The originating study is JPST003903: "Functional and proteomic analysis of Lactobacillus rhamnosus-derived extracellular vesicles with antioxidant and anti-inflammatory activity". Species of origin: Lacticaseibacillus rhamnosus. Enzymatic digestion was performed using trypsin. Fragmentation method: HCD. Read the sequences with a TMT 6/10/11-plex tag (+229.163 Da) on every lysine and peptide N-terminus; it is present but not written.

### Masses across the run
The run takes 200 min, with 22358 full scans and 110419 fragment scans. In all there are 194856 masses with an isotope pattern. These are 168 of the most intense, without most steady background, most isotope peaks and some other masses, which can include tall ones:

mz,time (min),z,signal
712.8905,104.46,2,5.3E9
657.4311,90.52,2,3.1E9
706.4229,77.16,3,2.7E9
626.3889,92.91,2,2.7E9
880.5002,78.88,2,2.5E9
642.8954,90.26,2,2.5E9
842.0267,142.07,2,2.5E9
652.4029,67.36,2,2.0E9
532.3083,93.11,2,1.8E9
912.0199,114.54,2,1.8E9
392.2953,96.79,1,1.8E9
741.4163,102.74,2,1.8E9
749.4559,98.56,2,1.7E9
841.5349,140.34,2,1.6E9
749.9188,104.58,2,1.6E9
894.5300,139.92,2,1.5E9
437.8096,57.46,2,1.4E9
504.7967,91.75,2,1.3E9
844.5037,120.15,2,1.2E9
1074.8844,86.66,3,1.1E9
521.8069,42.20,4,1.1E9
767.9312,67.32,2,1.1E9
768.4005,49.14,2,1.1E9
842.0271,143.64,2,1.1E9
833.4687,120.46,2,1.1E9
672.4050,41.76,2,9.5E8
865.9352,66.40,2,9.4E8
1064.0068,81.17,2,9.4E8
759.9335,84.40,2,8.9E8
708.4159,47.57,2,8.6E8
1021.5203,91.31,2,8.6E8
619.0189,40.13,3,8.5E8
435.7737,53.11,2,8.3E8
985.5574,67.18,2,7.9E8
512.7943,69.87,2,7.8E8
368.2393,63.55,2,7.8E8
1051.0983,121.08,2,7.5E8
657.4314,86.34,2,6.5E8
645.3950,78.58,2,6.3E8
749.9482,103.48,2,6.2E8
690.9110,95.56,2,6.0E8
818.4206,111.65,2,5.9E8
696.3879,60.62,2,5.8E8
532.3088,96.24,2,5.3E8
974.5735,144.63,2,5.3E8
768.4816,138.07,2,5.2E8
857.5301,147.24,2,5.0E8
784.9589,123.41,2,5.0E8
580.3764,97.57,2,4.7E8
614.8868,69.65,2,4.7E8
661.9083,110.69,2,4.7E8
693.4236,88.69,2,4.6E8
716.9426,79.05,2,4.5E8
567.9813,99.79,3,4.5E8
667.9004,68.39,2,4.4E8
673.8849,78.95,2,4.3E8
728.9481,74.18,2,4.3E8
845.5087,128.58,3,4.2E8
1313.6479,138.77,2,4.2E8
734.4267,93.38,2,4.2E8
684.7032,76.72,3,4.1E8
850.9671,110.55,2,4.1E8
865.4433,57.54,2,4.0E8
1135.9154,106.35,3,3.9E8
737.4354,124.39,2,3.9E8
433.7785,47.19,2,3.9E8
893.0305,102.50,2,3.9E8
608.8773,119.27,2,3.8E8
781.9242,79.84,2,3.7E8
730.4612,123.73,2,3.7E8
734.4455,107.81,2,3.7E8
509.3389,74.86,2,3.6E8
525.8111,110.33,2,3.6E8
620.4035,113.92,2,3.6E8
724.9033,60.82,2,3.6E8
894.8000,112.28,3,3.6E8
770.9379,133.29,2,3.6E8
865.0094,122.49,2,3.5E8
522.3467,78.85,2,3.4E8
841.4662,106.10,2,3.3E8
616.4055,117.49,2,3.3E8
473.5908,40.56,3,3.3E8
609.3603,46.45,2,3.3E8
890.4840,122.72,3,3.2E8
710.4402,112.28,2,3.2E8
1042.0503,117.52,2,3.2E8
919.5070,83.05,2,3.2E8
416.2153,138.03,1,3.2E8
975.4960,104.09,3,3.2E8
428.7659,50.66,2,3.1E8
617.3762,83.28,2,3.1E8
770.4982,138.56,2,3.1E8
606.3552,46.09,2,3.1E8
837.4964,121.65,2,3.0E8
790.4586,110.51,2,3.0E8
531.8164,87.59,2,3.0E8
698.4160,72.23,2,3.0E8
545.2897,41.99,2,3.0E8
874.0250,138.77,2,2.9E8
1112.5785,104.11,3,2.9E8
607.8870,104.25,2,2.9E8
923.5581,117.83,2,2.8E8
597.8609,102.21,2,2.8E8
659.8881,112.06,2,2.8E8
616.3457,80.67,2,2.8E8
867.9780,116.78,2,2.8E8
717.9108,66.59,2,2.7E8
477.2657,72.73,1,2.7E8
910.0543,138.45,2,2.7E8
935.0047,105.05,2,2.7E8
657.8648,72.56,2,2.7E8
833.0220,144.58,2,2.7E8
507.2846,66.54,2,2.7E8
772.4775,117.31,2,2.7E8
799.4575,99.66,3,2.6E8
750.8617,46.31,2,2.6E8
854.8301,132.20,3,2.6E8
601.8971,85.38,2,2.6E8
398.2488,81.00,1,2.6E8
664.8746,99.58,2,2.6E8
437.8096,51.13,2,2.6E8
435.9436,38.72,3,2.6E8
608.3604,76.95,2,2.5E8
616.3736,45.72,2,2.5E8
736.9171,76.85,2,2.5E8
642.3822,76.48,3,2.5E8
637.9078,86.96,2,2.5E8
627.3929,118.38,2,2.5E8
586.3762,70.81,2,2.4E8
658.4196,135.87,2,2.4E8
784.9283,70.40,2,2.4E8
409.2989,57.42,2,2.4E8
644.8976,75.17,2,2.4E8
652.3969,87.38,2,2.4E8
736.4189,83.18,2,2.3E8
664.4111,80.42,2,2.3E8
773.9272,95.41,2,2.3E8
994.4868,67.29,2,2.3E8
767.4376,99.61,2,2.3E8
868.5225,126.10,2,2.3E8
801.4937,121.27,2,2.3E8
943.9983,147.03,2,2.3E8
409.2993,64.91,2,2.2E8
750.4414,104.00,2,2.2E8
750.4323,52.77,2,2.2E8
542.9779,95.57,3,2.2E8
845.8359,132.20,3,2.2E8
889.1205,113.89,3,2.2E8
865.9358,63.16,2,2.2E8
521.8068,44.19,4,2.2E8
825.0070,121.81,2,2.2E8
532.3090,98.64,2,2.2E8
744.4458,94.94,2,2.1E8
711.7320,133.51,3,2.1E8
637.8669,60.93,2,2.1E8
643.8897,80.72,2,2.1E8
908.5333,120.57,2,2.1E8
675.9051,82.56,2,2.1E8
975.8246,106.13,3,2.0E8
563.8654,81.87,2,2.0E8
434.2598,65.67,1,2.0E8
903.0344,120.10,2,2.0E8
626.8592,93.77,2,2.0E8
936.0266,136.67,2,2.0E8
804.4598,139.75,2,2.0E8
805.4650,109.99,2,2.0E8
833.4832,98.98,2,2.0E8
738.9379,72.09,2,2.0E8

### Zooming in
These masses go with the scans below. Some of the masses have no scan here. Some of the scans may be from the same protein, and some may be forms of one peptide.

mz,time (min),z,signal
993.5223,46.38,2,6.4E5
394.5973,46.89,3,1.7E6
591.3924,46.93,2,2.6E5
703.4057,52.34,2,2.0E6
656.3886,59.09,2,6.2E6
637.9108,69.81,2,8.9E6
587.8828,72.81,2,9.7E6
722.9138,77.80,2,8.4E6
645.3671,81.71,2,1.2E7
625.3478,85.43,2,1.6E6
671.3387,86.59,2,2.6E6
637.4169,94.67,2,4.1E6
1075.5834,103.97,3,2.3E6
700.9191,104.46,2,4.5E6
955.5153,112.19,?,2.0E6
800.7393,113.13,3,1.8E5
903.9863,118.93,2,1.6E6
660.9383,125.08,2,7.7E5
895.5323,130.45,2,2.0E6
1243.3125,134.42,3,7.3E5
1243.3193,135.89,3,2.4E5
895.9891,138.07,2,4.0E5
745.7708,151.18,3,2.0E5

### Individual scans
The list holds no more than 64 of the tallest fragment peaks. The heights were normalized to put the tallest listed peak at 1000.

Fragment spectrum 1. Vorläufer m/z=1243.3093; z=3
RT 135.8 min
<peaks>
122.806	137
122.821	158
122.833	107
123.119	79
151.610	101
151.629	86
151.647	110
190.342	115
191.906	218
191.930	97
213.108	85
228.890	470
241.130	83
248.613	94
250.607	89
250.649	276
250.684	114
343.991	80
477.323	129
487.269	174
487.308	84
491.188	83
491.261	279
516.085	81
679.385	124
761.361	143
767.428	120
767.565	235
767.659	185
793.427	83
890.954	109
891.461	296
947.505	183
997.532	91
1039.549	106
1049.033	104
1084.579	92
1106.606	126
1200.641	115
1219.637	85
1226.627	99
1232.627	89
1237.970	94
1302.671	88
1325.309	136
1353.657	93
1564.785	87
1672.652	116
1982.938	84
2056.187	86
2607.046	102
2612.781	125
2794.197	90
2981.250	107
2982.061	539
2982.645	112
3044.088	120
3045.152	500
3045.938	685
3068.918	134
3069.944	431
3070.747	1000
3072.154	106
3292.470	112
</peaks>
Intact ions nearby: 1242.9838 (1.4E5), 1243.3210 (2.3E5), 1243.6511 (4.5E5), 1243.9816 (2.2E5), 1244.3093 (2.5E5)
What it could be:
1) SQGLQQLTDTLNHDLVTTAN[Deamidated]QNGAALNSDTK (confidence 0.25)
2) SQGLQQLTDTLNHDLVTTANQN[Deamidated]GAALNSDTK (confidence 0.10)
3) SQGLQQLTDTLNHDLVTTANQ[Deamidated]NGAALNSDTK (confidence 0.10)
4) SQGLQQLTDTLN[Deamidated]HDLVTTANQNGAALNSDTK (confidence 0.05)
Matched peaks, taking the likeliest candidate: 477.323: y2 | 679.385: y4 | 793.427: y5 | 890.954: b14++ | 947.505: b15++ | 1200.641: b9 | 1219.637: y10

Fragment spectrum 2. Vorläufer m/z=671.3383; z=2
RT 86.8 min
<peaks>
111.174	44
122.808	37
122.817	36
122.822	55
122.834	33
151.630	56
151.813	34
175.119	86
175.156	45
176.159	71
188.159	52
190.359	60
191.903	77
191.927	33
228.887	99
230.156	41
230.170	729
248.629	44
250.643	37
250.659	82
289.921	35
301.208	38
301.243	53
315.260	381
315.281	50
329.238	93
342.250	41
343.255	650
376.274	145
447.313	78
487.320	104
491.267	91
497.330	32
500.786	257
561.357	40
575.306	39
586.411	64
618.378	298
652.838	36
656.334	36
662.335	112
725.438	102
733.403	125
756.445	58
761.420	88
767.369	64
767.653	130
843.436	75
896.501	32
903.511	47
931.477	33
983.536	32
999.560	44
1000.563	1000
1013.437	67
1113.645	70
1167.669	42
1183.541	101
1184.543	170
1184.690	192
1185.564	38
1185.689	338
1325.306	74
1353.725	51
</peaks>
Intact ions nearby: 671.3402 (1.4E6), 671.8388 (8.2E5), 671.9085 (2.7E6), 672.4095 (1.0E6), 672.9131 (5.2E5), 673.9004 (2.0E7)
What it could be:
1) VMDSLSSSMR (confidence 0.90)
Matched peaks: 175.119: y1 | 230.170: whole tag | 301.243: a1 | 329.238: b1 | 575.306: b3 | 662.335: b4 | 767.369: y7 | 931.477: b7-H2O | 1013.437: y9
Likely interfering peptide: LPGIDGNAK, charge 2, m/z 671.90; its peaks: 376.274: y1 | 447.313: y2 | 497.330: b3 | 561.357: y3 | 618.378: y4 | 725.438: b5 | 733.403: y5 | 896.501: b7 | 903.511: y7 | 1000.563: y8

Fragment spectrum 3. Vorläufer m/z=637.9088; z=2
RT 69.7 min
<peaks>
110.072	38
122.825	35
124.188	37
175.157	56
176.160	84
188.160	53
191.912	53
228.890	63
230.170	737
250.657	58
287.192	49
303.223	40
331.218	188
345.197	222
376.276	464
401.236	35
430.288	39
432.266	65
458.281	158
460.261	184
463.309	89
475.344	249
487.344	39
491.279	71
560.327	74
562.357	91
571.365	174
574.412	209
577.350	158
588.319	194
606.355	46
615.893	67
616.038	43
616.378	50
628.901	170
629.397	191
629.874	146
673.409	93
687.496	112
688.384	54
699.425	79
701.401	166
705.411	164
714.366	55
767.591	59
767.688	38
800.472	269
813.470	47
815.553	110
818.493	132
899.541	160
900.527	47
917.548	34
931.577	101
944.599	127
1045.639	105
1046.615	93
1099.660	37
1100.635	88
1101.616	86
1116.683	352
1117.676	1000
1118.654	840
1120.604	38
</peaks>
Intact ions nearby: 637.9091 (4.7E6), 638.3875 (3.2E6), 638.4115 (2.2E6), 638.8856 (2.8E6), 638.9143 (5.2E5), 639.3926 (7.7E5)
What it could be:
1) TEQIVVK (confidence 0.99)
Matched peaks: 230.170: whole tag | 303.223: a1 | 331.218: b1 | 376.276: y1 | 432.266: a2 | 460.261: b2 | 475.344: y2 | 560.327: a3 | 574.412: y3 | 588.319: b3 | 628.901: p-H2O++ | 629.397: p-NH3++ | 673.409: a4 | 687.496: y4 | 701.401: b4 | 800.472: b5 | 815.553: y5 | 899.541: b6 | 944.599: y6

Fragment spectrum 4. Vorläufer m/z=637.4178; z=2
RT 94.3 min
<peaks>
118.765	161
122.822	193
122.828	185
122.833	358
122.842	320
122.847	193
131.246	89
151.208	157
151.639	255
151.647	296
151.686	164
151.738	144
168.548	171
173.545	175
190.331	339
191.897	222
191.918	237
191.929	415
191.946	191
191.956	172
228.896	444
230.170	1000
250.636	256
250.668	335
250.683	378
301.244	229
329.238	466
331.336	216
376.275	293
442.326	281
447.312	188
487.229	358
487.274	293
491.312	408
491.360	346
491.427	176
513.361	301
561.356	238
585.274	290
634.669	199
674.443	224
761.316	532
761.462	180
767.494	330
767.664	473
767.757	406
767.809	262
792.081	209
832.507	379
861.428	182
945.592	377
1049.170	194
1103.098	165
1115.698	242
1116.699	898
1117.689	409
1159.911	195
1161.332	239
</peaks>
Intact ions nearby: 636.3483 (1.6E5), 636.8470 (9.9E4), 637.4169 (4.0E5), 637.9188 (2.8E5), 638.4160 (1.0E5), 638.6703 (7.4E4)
What it could be:
1) VLASLNAK (confidence 0.99)
Matched peaks: 230.170: whole tag | 301.244: a1 | 329.238: b1 | 376.275: y1 | 442.326: b2 | 447.312: y2 | 513.361: b3 | 561.356: y3 | 674.443: y4 | 761.462: y5 | 832.507: y6 | 945.592: y7

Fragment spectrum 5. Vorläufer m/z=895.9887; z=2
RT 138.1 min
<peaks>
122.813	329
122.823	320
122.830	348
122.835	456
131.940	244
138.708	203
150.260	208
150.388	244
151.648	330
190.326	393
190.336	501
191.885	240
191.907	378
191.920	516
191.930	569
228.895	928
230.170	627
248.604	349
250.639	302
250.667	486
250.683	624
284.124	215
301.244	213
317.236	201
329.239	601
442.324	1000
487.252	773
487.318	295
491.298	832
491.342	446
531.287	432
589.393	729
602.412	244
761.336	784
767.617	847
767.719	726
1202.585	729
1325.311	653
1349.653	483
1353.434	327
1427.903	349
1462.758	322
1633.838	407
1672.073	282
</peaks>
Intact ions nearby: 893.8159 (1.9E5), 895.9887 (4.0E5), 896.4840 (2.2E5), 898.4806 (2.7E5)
What it could be:
1) VLFPQMSIDAEVGR (confidence 0.90)
Matched peaks: 230.170: whole tag | 301.244: a1 | 329.239: b1 | 442.324: b2 | 531.287: y5 | 589.393: b3 | 1202.585: y11 | 1349.653: y12

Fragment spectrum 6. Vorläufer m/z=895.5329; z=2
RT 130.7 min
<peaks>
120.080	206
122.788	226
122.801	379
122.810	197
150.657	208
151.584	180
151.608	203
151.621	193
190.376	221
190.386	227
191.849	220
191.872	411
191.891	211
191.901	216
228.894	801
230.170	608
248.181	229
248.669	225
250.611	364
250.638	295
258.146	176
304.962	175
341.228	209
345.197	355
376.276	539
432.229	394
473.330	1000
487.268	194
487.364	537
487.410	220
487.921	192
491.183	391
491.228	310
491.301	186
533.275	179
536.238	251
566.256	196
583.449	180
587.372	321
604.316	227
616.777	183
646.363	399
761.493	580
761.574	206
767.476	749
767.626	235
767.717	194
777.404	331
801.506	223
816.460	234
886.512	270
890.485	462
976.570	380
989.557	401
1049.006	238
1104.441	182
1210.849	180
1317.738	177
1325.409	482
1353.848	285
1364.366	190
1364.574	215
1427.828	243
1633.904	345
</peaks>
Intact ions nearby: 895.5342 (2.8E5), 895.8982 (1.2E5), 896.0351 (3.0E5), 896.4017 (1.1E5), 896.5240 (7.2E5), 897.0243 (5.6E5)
What it could be:
1) SDTLMLVTINPK (confidence 0.99)
Matched peaks: 230.170: whole tag | 376.276: y1 | 432.229: b2 | 473.330: y2 | 533.275: b3 | 587.372: y3 | 646.363: b4 | 777.404: b5 | 801.506: y5 | 890.485: b6 | 989.557: b7 | 1317.738: b10

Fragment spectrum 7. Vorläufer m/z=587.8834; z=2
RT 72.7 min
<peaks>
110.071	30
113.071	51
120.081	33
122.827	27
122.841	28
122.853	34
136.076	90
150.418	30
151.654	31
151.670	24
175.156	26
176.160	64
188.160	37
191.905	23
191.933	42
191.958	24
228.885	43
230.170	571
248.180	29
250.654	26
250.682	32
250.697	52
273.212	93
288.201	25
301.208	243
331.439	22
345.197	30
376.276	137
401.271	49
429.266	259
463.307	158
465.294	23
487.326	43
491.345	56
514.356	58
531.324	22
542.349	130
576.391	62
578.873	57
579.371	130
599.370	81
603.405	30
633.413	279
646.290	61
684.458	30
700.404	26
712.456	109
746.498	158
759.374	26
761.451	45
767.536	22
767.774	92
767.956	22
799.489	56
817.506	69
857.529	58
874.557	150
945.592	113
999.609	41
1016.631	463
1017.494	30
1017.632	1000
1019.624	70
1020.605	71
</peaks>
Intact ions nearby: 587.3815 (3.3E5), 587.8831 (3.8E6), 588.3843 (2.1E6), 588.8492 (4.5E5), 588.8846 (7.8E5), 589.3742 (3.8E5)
What it could be:
1) AQLGLSK (confidence 0.99)
Matched peaks: 230.170: whole tag | 273.212: a1 | 301.208: b1 | 376.276: y1 | 401.271: a2 | 429.266: b2 | 463.307: y2 | 514.356: a3 | 542.349: b3 | 576.391: y3 | 578.873: p-H2O++ | 579.371: p-NH3++ | 599.370: b4 | 633.413: y4 | 684.458: a5 | 712.456: b5 | 746.498: y5 | 799.489: b6 | 857.529: y6-NH3 | 874.557: y6

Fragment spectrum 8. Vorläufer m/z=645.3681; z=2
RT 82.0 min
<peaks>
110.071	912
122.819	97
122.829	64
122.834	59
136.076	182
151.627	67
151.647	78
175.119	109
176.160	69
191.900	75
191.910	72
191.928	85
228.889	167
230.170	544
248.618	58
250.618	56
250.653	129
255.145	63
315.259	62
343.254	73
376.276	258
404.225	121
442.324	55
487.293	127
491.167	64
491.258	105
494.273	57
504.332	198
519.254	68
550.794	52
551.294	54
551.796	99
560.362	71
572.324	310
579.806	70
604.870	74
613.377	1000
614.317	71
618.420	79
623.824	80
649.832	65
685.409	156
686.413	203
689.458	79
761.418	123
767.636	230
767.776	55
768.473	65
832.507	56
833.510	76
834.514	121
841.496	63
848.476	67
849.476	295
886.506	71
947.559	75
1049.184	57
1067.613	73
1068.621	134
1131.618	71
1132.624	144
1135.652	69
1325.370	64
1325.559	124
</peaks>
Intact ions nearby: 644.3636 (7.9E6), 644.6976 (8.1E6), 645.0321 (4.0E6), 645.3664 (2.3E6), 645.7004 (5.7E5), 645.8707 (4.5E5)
What it could be:
1) LVTLDDTQR (confidence 0.90)
Matched peaks: 175.119: y1 | 230.170: whole tag | 315.259: a1 | 343.254: b1 | 404.225: y3 | 442.324: b2 | 519.254: y4 | 886.506: b6
Likely interfering peptide: INDIYHNGSALQK, charge 3, m/z 644.36; its peaks: 376.276: y1 | 504.332: y2 | 572.324: b3 | 685.409: b4 | 832.507: y6 | 848.476: b5

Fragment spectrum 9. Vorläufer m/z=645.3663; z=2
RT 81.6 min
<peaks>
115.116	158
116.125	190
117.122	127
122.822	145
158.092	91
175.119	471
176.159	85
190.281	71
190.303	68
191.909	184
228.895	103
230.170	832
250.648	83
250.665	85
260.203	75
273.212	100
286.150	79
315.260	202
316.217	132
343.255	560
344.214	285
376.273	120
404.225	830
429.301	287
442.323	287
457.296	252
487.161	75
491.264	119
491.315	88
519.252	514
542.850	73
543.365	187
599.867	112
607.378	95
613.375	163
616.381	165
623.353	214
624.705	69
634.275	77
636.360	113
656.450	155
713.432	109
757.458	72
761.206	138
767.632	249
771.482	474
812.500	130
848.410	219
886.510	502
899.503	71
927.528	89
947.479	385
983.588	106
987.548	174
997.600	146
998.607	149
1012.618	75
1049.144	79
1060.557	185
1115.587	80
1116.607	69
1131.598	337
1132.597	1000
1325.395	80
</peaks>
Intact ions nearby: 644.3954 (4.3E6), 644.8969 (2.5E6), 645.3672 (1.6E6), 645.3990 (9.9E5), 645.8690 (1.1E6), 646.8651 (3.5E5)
The same precursor as scan 8 and at about the same time. Recurring here: scan 8's b1, b2, b6, y1, y3 and y4.
What it could be:
1) LVTLDDTQR (confidence 0.99)
Matched peaks: 158.092: y1-NH3 | 175.119: y1 | 230.170: whole tag | 286.150: y2-NH3 | 315.260: a1 | 343.255: b1 | 404.225: y3 | 442.323: b2 | 519.252: y4 | 543.365: b3 | 634.275: y5 | 636.360: p-H2O++ | 656.450: b4 | 771.482: b5 | 848.410: y7 | 886.510: b6 | 947.479: y8 | 987.548: b7

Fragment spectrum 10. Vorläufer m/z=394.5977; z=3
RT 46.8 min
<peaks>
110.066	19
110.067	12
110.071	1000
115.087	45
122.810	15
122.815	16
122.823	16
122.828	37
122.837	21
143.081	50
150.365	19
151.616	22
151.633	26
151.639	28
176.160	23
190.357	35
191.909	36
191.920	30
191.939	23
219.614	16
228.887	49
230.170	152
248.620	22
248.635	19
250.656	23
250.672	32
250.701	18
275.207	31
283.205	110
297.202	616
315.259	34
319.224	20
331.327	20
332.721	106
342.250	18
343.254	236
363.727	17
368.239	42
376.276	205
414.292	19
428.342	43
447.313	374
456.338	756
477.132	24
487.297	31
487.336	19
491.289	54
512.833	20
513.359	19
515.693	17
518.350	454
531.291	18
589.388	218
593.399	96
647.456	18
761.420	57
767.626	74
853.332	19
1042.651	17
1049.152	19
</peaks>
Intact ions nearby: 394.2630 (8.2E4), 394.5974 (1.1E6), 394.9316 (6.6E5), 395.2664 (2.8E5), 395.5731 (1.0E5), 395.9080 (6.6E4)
What it could be:
1) LIHAAAK (confidence 0.95)
Matched peaks: 110.071: imm. H | 115.087: int. AA-CO | 143.081: int. AA | 230.170: whole tag | 297.202: b3++ | 315.259: a1 | 332.721: b4++ | 343.254: b1 | 363.727: y5++ | 368.239: b5++ | 376.276: y1 | 428.342: a2 | 447.313: y2 | 456.338: b2 | 518.350: y3 | 589.388: y4 | 593.399: b3

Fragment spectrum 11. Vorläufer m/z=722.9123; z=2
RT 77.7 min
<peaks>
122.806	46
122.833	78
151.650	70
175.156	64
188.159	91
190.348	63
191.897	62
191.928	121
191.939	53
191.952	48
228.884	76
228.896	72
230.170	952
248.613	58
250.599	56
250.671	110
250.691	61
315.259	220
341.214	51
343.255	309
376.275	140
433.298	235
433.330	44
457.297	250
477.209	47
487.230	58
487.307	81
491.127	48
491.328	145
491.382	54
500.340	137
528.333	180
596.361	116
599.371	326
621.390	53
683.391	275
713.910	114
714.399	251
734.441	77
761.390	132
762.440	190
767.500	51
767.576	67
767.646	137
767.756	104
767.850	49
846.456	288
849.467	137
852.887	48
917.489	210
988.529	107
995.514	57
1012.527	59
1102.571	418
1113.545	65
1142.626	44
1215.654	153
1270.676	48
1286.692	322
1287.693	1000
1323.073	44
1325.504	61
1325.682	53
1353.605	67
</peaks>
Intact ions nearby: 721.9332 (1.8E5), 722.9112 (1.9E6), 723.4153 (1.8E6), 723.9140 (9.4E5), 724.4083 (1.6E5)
What it could be:
1) INAAYSYGK (confidence 0.99)
Matched peaks: 230.170: whole tag | 315.259: a1 | 343.255: b1 | 376.275: y1 | 433.298: y2 | 457.297: b2 | 500.340: a3 | 528.333: b3 | 596.361: y3 | 599.371: b4 | 683.391: y4 | 713.910: p-H2O++ | 714.399: p-NH3++ | 734.441: a5 | 762.440: b5 | 846.456: y5 | 849.467: b6 | 917.489: y6 | 988.529: y7 | 1012.527: b7 | 1102.571: y8

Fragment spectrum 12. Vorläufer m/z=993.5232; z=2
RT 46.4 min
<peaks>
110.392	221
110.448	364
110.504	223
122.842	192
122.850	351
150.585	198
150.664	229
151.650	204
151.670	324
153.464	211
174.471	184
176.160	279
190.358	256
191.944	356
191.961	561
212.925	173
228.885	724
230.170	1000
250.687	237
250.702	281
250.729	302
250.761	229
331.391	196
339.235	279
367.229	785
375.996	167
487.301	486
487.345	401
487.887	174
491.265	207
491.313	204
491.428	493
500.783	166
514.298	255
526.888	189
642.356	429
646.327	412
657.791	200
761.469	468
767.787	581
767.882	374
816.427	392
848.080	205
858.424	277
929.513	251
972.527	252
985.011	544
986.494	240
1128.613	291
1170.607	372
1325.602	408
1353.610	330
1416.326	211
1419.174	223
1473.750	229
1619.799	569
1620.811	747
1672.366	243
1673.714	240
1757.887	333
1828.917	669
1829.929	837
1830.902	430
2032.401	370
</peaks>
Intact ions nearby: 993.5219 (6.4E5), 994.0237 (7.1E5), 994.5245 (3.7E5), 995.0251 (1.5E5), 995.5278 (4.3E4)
What it could be:
1) HFQSEQAIAVNQQTR (confidence 0.99)
Matched peaks: 230.170: whole tag | 339.235: a1 | 367.229: b1 | 500.783: y9++ | 514.298: b2 | 642.356: b3 | 646.327: y5 | 816.427: y7 | 858.424: b5 | 929.513: y8 | 985.011: p-NH3++ | 986.494: b6 | 1128.613: y10 | 1170.607: b8 | 1619.799: y14 | 1620.811: y14 isotope

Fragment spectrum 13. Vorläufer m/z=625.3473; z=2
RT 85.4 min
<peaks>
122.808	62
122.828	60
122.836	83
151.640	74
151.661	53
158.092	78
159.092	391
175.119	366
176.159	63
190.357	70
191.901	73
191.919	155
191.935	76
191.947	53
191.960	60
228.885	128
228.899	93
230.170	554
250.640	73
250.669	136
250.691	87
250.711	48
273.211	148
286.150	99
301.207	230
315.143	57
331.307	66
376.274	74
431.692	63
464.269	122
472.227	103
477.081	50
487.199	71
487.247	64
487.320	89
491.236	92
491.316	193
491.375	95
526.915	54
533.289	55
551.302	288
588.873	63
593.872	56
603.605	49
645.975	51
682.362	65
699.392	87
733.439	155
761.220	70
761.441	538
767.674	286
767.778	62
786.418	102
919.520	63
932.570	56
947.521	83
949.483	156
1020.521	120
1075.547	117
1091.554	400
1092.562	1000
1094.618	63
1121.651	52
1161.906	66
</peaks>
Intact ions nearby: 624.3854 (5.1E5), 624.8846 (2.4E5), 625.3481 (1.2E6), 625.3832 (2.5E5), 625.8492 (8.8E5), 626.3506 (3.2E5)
What it could be:
1) AYSPLWQR (confidence 0.99)
Matched peaks: 158.092: y1-NH3 | 159.092: imm. W | 175.119: y1 | 230.170: whole tag | 273.211: a1 | 286.150: y2-NH3 | 301.207: b1 | 464.269: b2 | 472.227: y3-NH3 | 533.289: b3-H2O | 551.302: b3 | 682.362: y5-NH3 | 699.392: y5 | 733.439: a5 | 761.441: b5 | 786.418: y6 | 919.520: a6 | 947.521: b6 | 949.483: y7

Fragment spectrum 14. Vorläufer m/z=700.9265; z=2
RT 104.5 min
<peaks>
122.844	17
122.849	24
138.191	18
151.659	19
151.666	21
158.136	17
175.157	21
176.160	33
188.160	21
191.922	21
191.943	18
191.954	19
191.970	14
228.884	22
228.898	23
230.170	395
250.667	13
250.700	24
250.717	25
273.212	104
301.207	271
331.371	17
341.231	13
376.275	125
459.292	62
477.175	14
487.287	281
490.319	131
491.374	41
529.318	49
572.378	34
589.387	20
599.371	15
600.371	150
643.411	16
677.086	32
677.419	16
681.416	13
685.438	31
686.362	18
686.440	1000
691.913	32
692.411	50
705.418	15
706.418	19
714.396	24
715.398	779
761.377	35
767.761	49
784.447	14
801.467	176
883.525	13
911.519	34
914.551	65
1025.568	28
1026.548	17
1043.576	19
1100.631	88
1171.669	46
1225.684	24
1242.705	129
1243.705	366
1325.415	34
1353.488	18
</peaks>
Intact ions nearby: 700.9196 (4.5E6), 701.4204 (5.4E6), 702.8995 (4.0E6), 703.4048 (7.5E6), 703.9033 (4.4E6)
What it could be:
1) AWIDPVNK (confidence 0.90)
Matched peaks: 230.170: whole tag | 273.212: a1 | 301.207: b1 | 376.275: y1 | 459.292: a2 | 487.287: b2 | 490.319: y2 | 572.378: a3 | 589.387: y3 | 600.371: b3 | 686.440: y4 | 691.913: p-H2O++ | 692.411: p-NH3++ | 715.398: b4 | 784.447: y5-NH3 | 801.467: y5 | 883.525: a6 | 911.519: b6 | 914.551: y6 | 1025.568: b7 | 1100.631: y7

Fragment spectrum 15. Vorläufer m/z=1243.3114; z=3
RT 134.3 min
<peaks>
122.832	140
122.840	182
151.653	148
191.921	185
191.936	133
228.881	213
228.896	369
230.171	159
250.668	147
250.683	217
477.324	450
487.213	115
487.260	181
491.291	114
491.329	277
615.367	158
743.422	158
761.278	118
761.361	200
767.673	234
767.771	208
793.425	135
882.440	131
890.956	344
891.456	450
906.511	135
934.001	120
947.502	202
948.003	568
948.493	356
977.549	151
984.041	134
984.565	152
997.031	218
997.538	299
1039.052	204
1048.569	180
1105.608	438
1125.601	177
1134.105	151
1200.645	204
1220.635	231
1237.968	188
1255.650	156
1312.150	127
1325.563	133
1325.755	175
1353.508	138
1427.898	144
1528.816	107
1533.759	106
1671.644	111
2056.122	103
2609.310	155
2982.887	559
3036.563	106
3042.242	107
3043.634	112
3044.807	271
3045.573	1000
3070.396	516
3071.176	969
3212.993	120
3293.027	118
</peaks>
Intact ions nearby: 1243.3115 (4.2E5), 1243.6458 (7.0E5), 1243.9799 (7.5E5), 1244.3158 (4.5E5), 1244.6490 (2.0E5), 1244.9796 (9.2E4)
What it could be:
1) SQGLQQLTDTLNHDLVTTANQN[Deamidated]GAALNSDTK (confidence 0.98)
Matched peaks: 230.171: whole tag | 477.324: y2 | 615.367: b4 | 743.422: b5 | 793.425: y5 | 882.440: b14-NH3++ | 890.956: b14++ | 891.456: b14++ isotope | 906.511: y6 | 947.502: b15++ | 977.549: y7 | 984.565: b7 | 997.031: b16++ | 997.538: b16++ isotope | 1039.052: b17-NH3++ | 1105.608: y9 | 1200.645: b9 | 1220.635: y10 | 1255.650: y22-H2O++ | 1528.816: b12 | 1533.759: y13

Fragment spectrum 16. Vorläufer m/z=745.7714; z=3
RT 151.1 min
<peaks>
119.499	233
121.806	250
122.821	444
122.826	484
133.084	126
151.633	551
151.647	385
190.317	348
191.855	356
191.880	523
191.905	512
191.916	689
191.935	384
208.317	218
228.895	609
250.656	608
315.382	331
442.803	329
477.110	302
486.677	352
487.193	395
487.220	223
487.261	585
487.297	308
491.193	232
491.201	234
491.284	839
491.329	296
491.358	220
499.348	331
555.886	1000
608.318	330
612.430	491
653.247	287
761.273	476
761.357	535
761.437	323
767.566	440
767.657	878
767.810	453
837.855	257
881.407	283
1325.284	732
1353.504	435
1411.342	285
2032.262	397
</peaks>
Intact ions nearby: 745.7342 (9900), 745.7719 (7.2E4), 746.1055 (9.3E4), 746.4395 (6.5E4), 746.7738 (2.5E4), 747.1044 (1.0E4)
What it could be:
1) KPISILLMGTDTGAFGR (confidence 0.85)
Matched peaks: 442.803: b4++ | 499.348: b5++ | 555.886: b6++ | 608.318: y6 | 612.430: b7++ | 881.407: y9

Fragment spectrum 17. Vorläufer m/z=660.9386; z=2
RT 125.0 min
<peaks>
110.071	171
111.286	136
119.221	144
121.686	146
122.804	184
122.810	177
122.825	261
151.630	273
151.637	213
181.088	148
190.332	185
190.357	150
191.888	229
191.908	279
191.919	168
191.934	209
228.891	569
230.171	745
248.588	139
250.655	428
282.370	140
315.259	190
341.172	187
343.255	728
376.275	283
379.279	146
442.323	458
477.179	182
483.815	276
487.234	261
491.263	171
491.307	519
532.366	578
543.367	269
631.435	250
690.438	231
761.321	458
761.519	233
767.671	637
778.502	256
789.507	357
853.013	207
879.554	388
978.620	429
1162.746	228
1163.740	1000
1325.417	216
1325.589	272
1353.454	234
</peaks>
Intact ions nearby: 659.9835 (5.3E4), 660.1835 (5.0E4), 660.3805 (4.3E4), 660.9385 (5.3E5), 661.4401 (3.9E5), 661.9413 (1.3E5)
What it could be:
1) LVTFVGVK (confidence 0.99)
Matched peaks: 230.171: whole tag | 315.259: a1 | 343.255: b1 | 376.275: y1 | 442.323: b2 | 532.366: y3 | 543.367: b3 | 631.435: y4 | 690.438: b4 | 778.502: y5 | 789.507: b5 | 879.554: y6 | 978.620: y7

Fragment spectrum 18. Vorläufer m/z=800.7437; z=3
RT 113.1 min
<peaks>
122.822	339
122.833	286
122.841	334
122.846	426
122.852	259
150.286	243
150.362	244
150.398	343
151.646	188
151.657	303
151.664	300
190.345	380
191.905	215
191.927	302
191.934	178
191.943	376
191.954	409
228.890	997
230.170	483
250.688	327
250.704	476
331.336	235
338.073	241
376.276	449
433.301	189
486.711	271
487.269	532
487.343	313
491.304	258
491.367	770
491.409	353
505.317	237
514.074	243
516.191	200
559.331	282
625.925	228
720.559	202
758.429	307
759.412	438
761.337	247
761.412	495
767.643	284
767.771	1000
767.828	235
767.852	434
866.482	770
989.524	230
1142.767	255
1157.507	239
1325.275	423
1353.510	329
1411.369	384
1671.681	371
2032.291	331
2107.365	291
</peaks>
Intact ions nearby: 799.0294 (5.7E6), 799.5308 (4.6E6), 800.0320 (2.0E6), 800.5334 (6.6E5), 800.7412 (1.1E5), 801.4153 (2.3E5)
What it could be:
1) DTLAEMVGTGDQSPTYEK (confidence 0.85)
Matched peaks: 230.170: whole tag | 376.276: y1 | 505.317: y2 | 559.331: b3 | 759.412: b5 | 866.482: y5 | 989.524: b7

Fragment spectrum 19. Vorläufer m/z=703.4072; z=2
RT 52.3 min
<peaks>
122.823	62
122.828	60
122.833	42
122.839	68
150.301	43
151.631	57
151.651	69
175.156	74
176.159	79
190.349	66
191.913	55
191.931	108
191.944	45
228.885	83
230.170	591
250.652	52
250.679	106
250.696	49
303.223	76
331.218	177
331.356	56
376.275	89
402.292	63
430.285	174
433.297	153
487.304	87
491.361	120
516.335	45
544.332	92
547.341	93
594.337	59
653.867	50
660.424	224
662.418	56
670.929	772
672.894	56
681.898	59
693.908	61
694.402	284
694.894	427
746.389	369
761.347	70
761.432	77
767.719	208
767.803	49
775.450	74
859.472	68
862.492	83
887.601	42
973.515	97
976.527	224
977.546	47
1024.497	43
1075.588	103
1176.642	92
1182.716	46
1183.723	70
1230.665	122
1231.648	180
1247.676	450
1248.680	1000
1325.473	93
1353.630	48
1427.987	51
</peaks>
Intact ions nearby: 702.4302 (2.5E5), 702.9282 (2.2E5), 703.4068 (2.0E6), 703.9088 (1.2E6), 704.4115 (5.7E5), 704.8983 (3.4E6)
What it could be:
1) TVNSDLNGK (confidence 0.99)
Matched peaks: 230.170: whole tag | 303.223: a1 | 331.218: b1 | 376.275: y1 | 402.292: a2 | 430.285: b2 | 433.297: y2 | 516.335: a3 | 544.332: b3 | 547.341: y3 | 660.424: y4 | 694.402: p-H2O++ | 694.894: p-NH3++ | 746.389: b5 | 775.450: y5 | 859.472: b6 | 973.515: b7 | 976.527: y7 | 1075.588: y8

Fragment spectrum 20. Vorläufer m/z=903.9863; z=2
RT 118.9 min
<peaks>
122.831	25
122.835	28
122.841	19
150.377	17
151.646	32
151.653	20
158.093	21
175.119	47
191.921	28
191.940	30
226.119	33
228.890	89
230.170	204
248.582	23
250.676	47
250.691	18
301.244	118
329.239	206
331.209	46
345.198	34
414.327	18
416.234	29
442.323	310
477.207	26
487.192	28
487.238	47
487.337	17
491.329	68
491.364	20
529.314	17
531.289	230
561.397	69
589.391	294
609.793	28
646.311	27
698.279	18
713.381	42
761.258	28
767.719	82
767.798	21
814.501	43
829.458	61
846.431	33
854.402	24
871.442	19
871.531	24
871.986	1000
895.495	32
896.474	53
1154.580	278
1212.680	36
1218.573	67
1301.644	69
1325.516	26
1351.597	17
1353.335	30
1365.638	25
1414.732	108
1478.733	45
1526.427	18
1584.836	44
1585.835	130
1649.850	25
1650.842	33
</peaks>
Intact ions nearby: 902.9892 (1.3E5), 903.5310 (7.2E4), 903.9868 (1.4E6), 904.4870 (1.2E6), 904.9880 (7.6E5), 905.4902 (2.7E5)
Compared with scan 5, this peptide measures about 16.00 Da heavier. Shared peaks include scan 5's b1, b2, b3 and y5. Shifted by that mass: that scan's y11 to 1218.573, y12 to 1365.638.
What it could be:
1) VLFPQM[Oxidation]SIDAEVGR (confidence 0.99)
Matched peaks: 158.093: y1-NH3 | 175.119: y1 | 230.170: whole tag | 301.244: a1 | 329.239: b1 | 331.209: y3 | 414.327: a2 | 442.323: b2 | 531.289: y5 | 561.397: a3 | 589.391: b3 | 609.793: y11++ | 646.311: y6 | 814.501: b5 | 846.431: y8 | 871.986: p-CH4SO++ | 1154.580: y11-CH4SO | 1212.680: b9-CH4SO | 1218.573: y11 | 1301.644: y12-CH4SO | 1365.638: y12 | 1414.732: y13-CH4SO | 1478.733: y13

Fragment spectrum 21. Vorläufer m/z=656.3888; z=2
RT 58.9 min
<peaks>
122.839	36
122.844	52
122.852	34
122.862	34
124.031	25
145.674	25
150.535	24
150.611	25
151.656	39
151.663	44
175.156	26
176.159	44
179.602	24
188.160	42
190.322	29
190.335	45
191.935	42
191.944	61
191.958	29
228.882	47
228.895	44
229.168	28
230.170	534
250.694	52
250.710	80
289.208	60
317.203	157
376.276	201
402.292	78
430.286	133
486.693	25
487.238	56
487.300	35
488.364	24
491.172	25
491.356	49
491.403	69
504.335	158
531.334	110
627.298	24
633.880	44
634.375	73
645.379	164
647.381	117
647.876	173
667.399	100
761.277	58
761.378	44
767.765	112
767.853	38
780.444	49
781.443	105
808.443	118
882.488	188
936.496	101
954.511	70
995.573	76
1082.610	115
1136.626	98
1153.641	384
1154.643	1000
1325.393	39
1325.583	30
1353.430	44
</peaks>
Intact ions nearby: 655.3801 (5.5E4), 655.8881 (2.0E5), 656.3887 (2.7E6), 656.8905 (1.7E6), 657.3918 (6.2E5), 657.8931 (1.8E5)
What it could be:
1) SLTNYQK (confidence 0.99)
Matched peaks: 230.170: whole tag | 289.208: a1 | 317.203: b1 | 376.276: y1 | 402.292: a2 | 430.286: b2 | 504.335: y2 | 531.334: b3 | 645.379: b4 | 647.381: p-H2O++ | 647.876: p-NH3++ | 667.399: y3 | 780.444: a5 | 781.443: y4 | 808.443: b5 | 882.488: y5 | 936.496: b6 | 995.573: y6

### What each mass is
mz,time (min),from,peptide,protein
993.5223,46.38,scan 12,HFQSEQAIAVNQQTR,Acyltransferase (A0AAC9LZG2)
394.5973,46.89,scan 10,LIHAAAK,Acyltransferase (A0AAC9LZG2)
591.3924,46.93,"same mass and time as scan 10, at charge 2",LIHAAAK,Acyltransferase (A0AAC9LZG2)
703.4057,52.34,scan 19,TVNSDLNGK,LCP family protein (A0A0D6UAI2)
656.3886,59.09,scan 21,SLTNYQK,LCP family protein (A0A0D6UAI2)
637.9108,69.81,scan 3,TEQIVVK,Uncharacterized protein (A0AAP8J0Q7)
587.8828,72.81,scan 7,AQLGLSK,LCP family protein (A0A0D6UAI2)
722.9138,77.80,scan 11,INAAYSYGK,LCP family protein (A0A0D6UAI2)
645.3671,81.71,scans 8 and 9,LVTLDDTQR,Uncharacterized protein (A0AAP8J0Q7)
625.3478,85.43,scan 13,AYSPLWQR,Uncharacterized protein (A0AAP8J0Q7)
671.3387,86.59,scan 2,VMDSLSSSMR,LCP family protein (A0A0D6UAI2)
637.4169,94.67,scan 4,VLASLNAK,Uncharacterized protein (A0AAP8J0Q7)
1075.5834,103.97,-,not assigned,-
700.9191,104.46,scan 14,AWIDPVNK,Acyltransferase (A0AAC9LZG2)
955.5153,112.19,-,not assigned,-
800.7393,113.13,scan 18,DTLAEMVGTGDQSPTYEK,LCP family protein (A0A0D6UAI2)
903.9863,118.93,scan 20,VLFPQM[Oxidation]SIDAEVGR,Acyltransferase (A0AAC9LZG2)
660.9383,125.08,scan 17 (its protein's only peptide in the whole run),LVTFVGVK,nadD (rests on one peptide)
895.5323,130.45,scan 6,SDTLMLVTINPK,LCP family protein (A0A0D6UAI2)
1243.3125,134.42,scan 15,SQGLQQLTDTLNHDLVTTANQN[Deamidated]GAALNSDTK,Uncharacterized protein (A0AAP8J0Q7)
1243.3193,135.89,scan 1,SQGLQQLTDTLNHDLVTTAN[Deamidated]QNGAALNSDTK (only a guess),"Uncharacterized protein (A0AAP8J0Q7), if the peptide is right"
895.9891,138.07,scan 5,VLFPQMSIDAEVGR,Acyltransferase (A0AAC9LZG2)
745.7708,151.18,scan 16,KPISILLMGTDTGAFGR,LCP family protein (A0A0D6UAI2)

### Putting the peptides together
- Scans 2, 6, 7, 11, 16, 18, 19 and 21: 8 peptides of LCP family protein (BWR10_01420, A0A0D6UAI2). These scans cover residues 63-88, 94-105, 117-143, 247-263 and 319-325 of its 364 residues.
- Scans 3, 4, 8, 9, 13 and 15: 5 peptides of Uncharacterized protein (CYJ91_09975, A0AAP8J0Q7). These scans cover residues 11-57, 102-109 and 210-217 of its 253 residues. Scan 1 may belong here too.
- Scans 5, 10, 12, 14 and 20: 4 peptides of Acyltransferase (CYJ91_08560, A0AAC9LZG2). These scans cover residues 33-47, 102-115 and 176-190 of its 241 residues.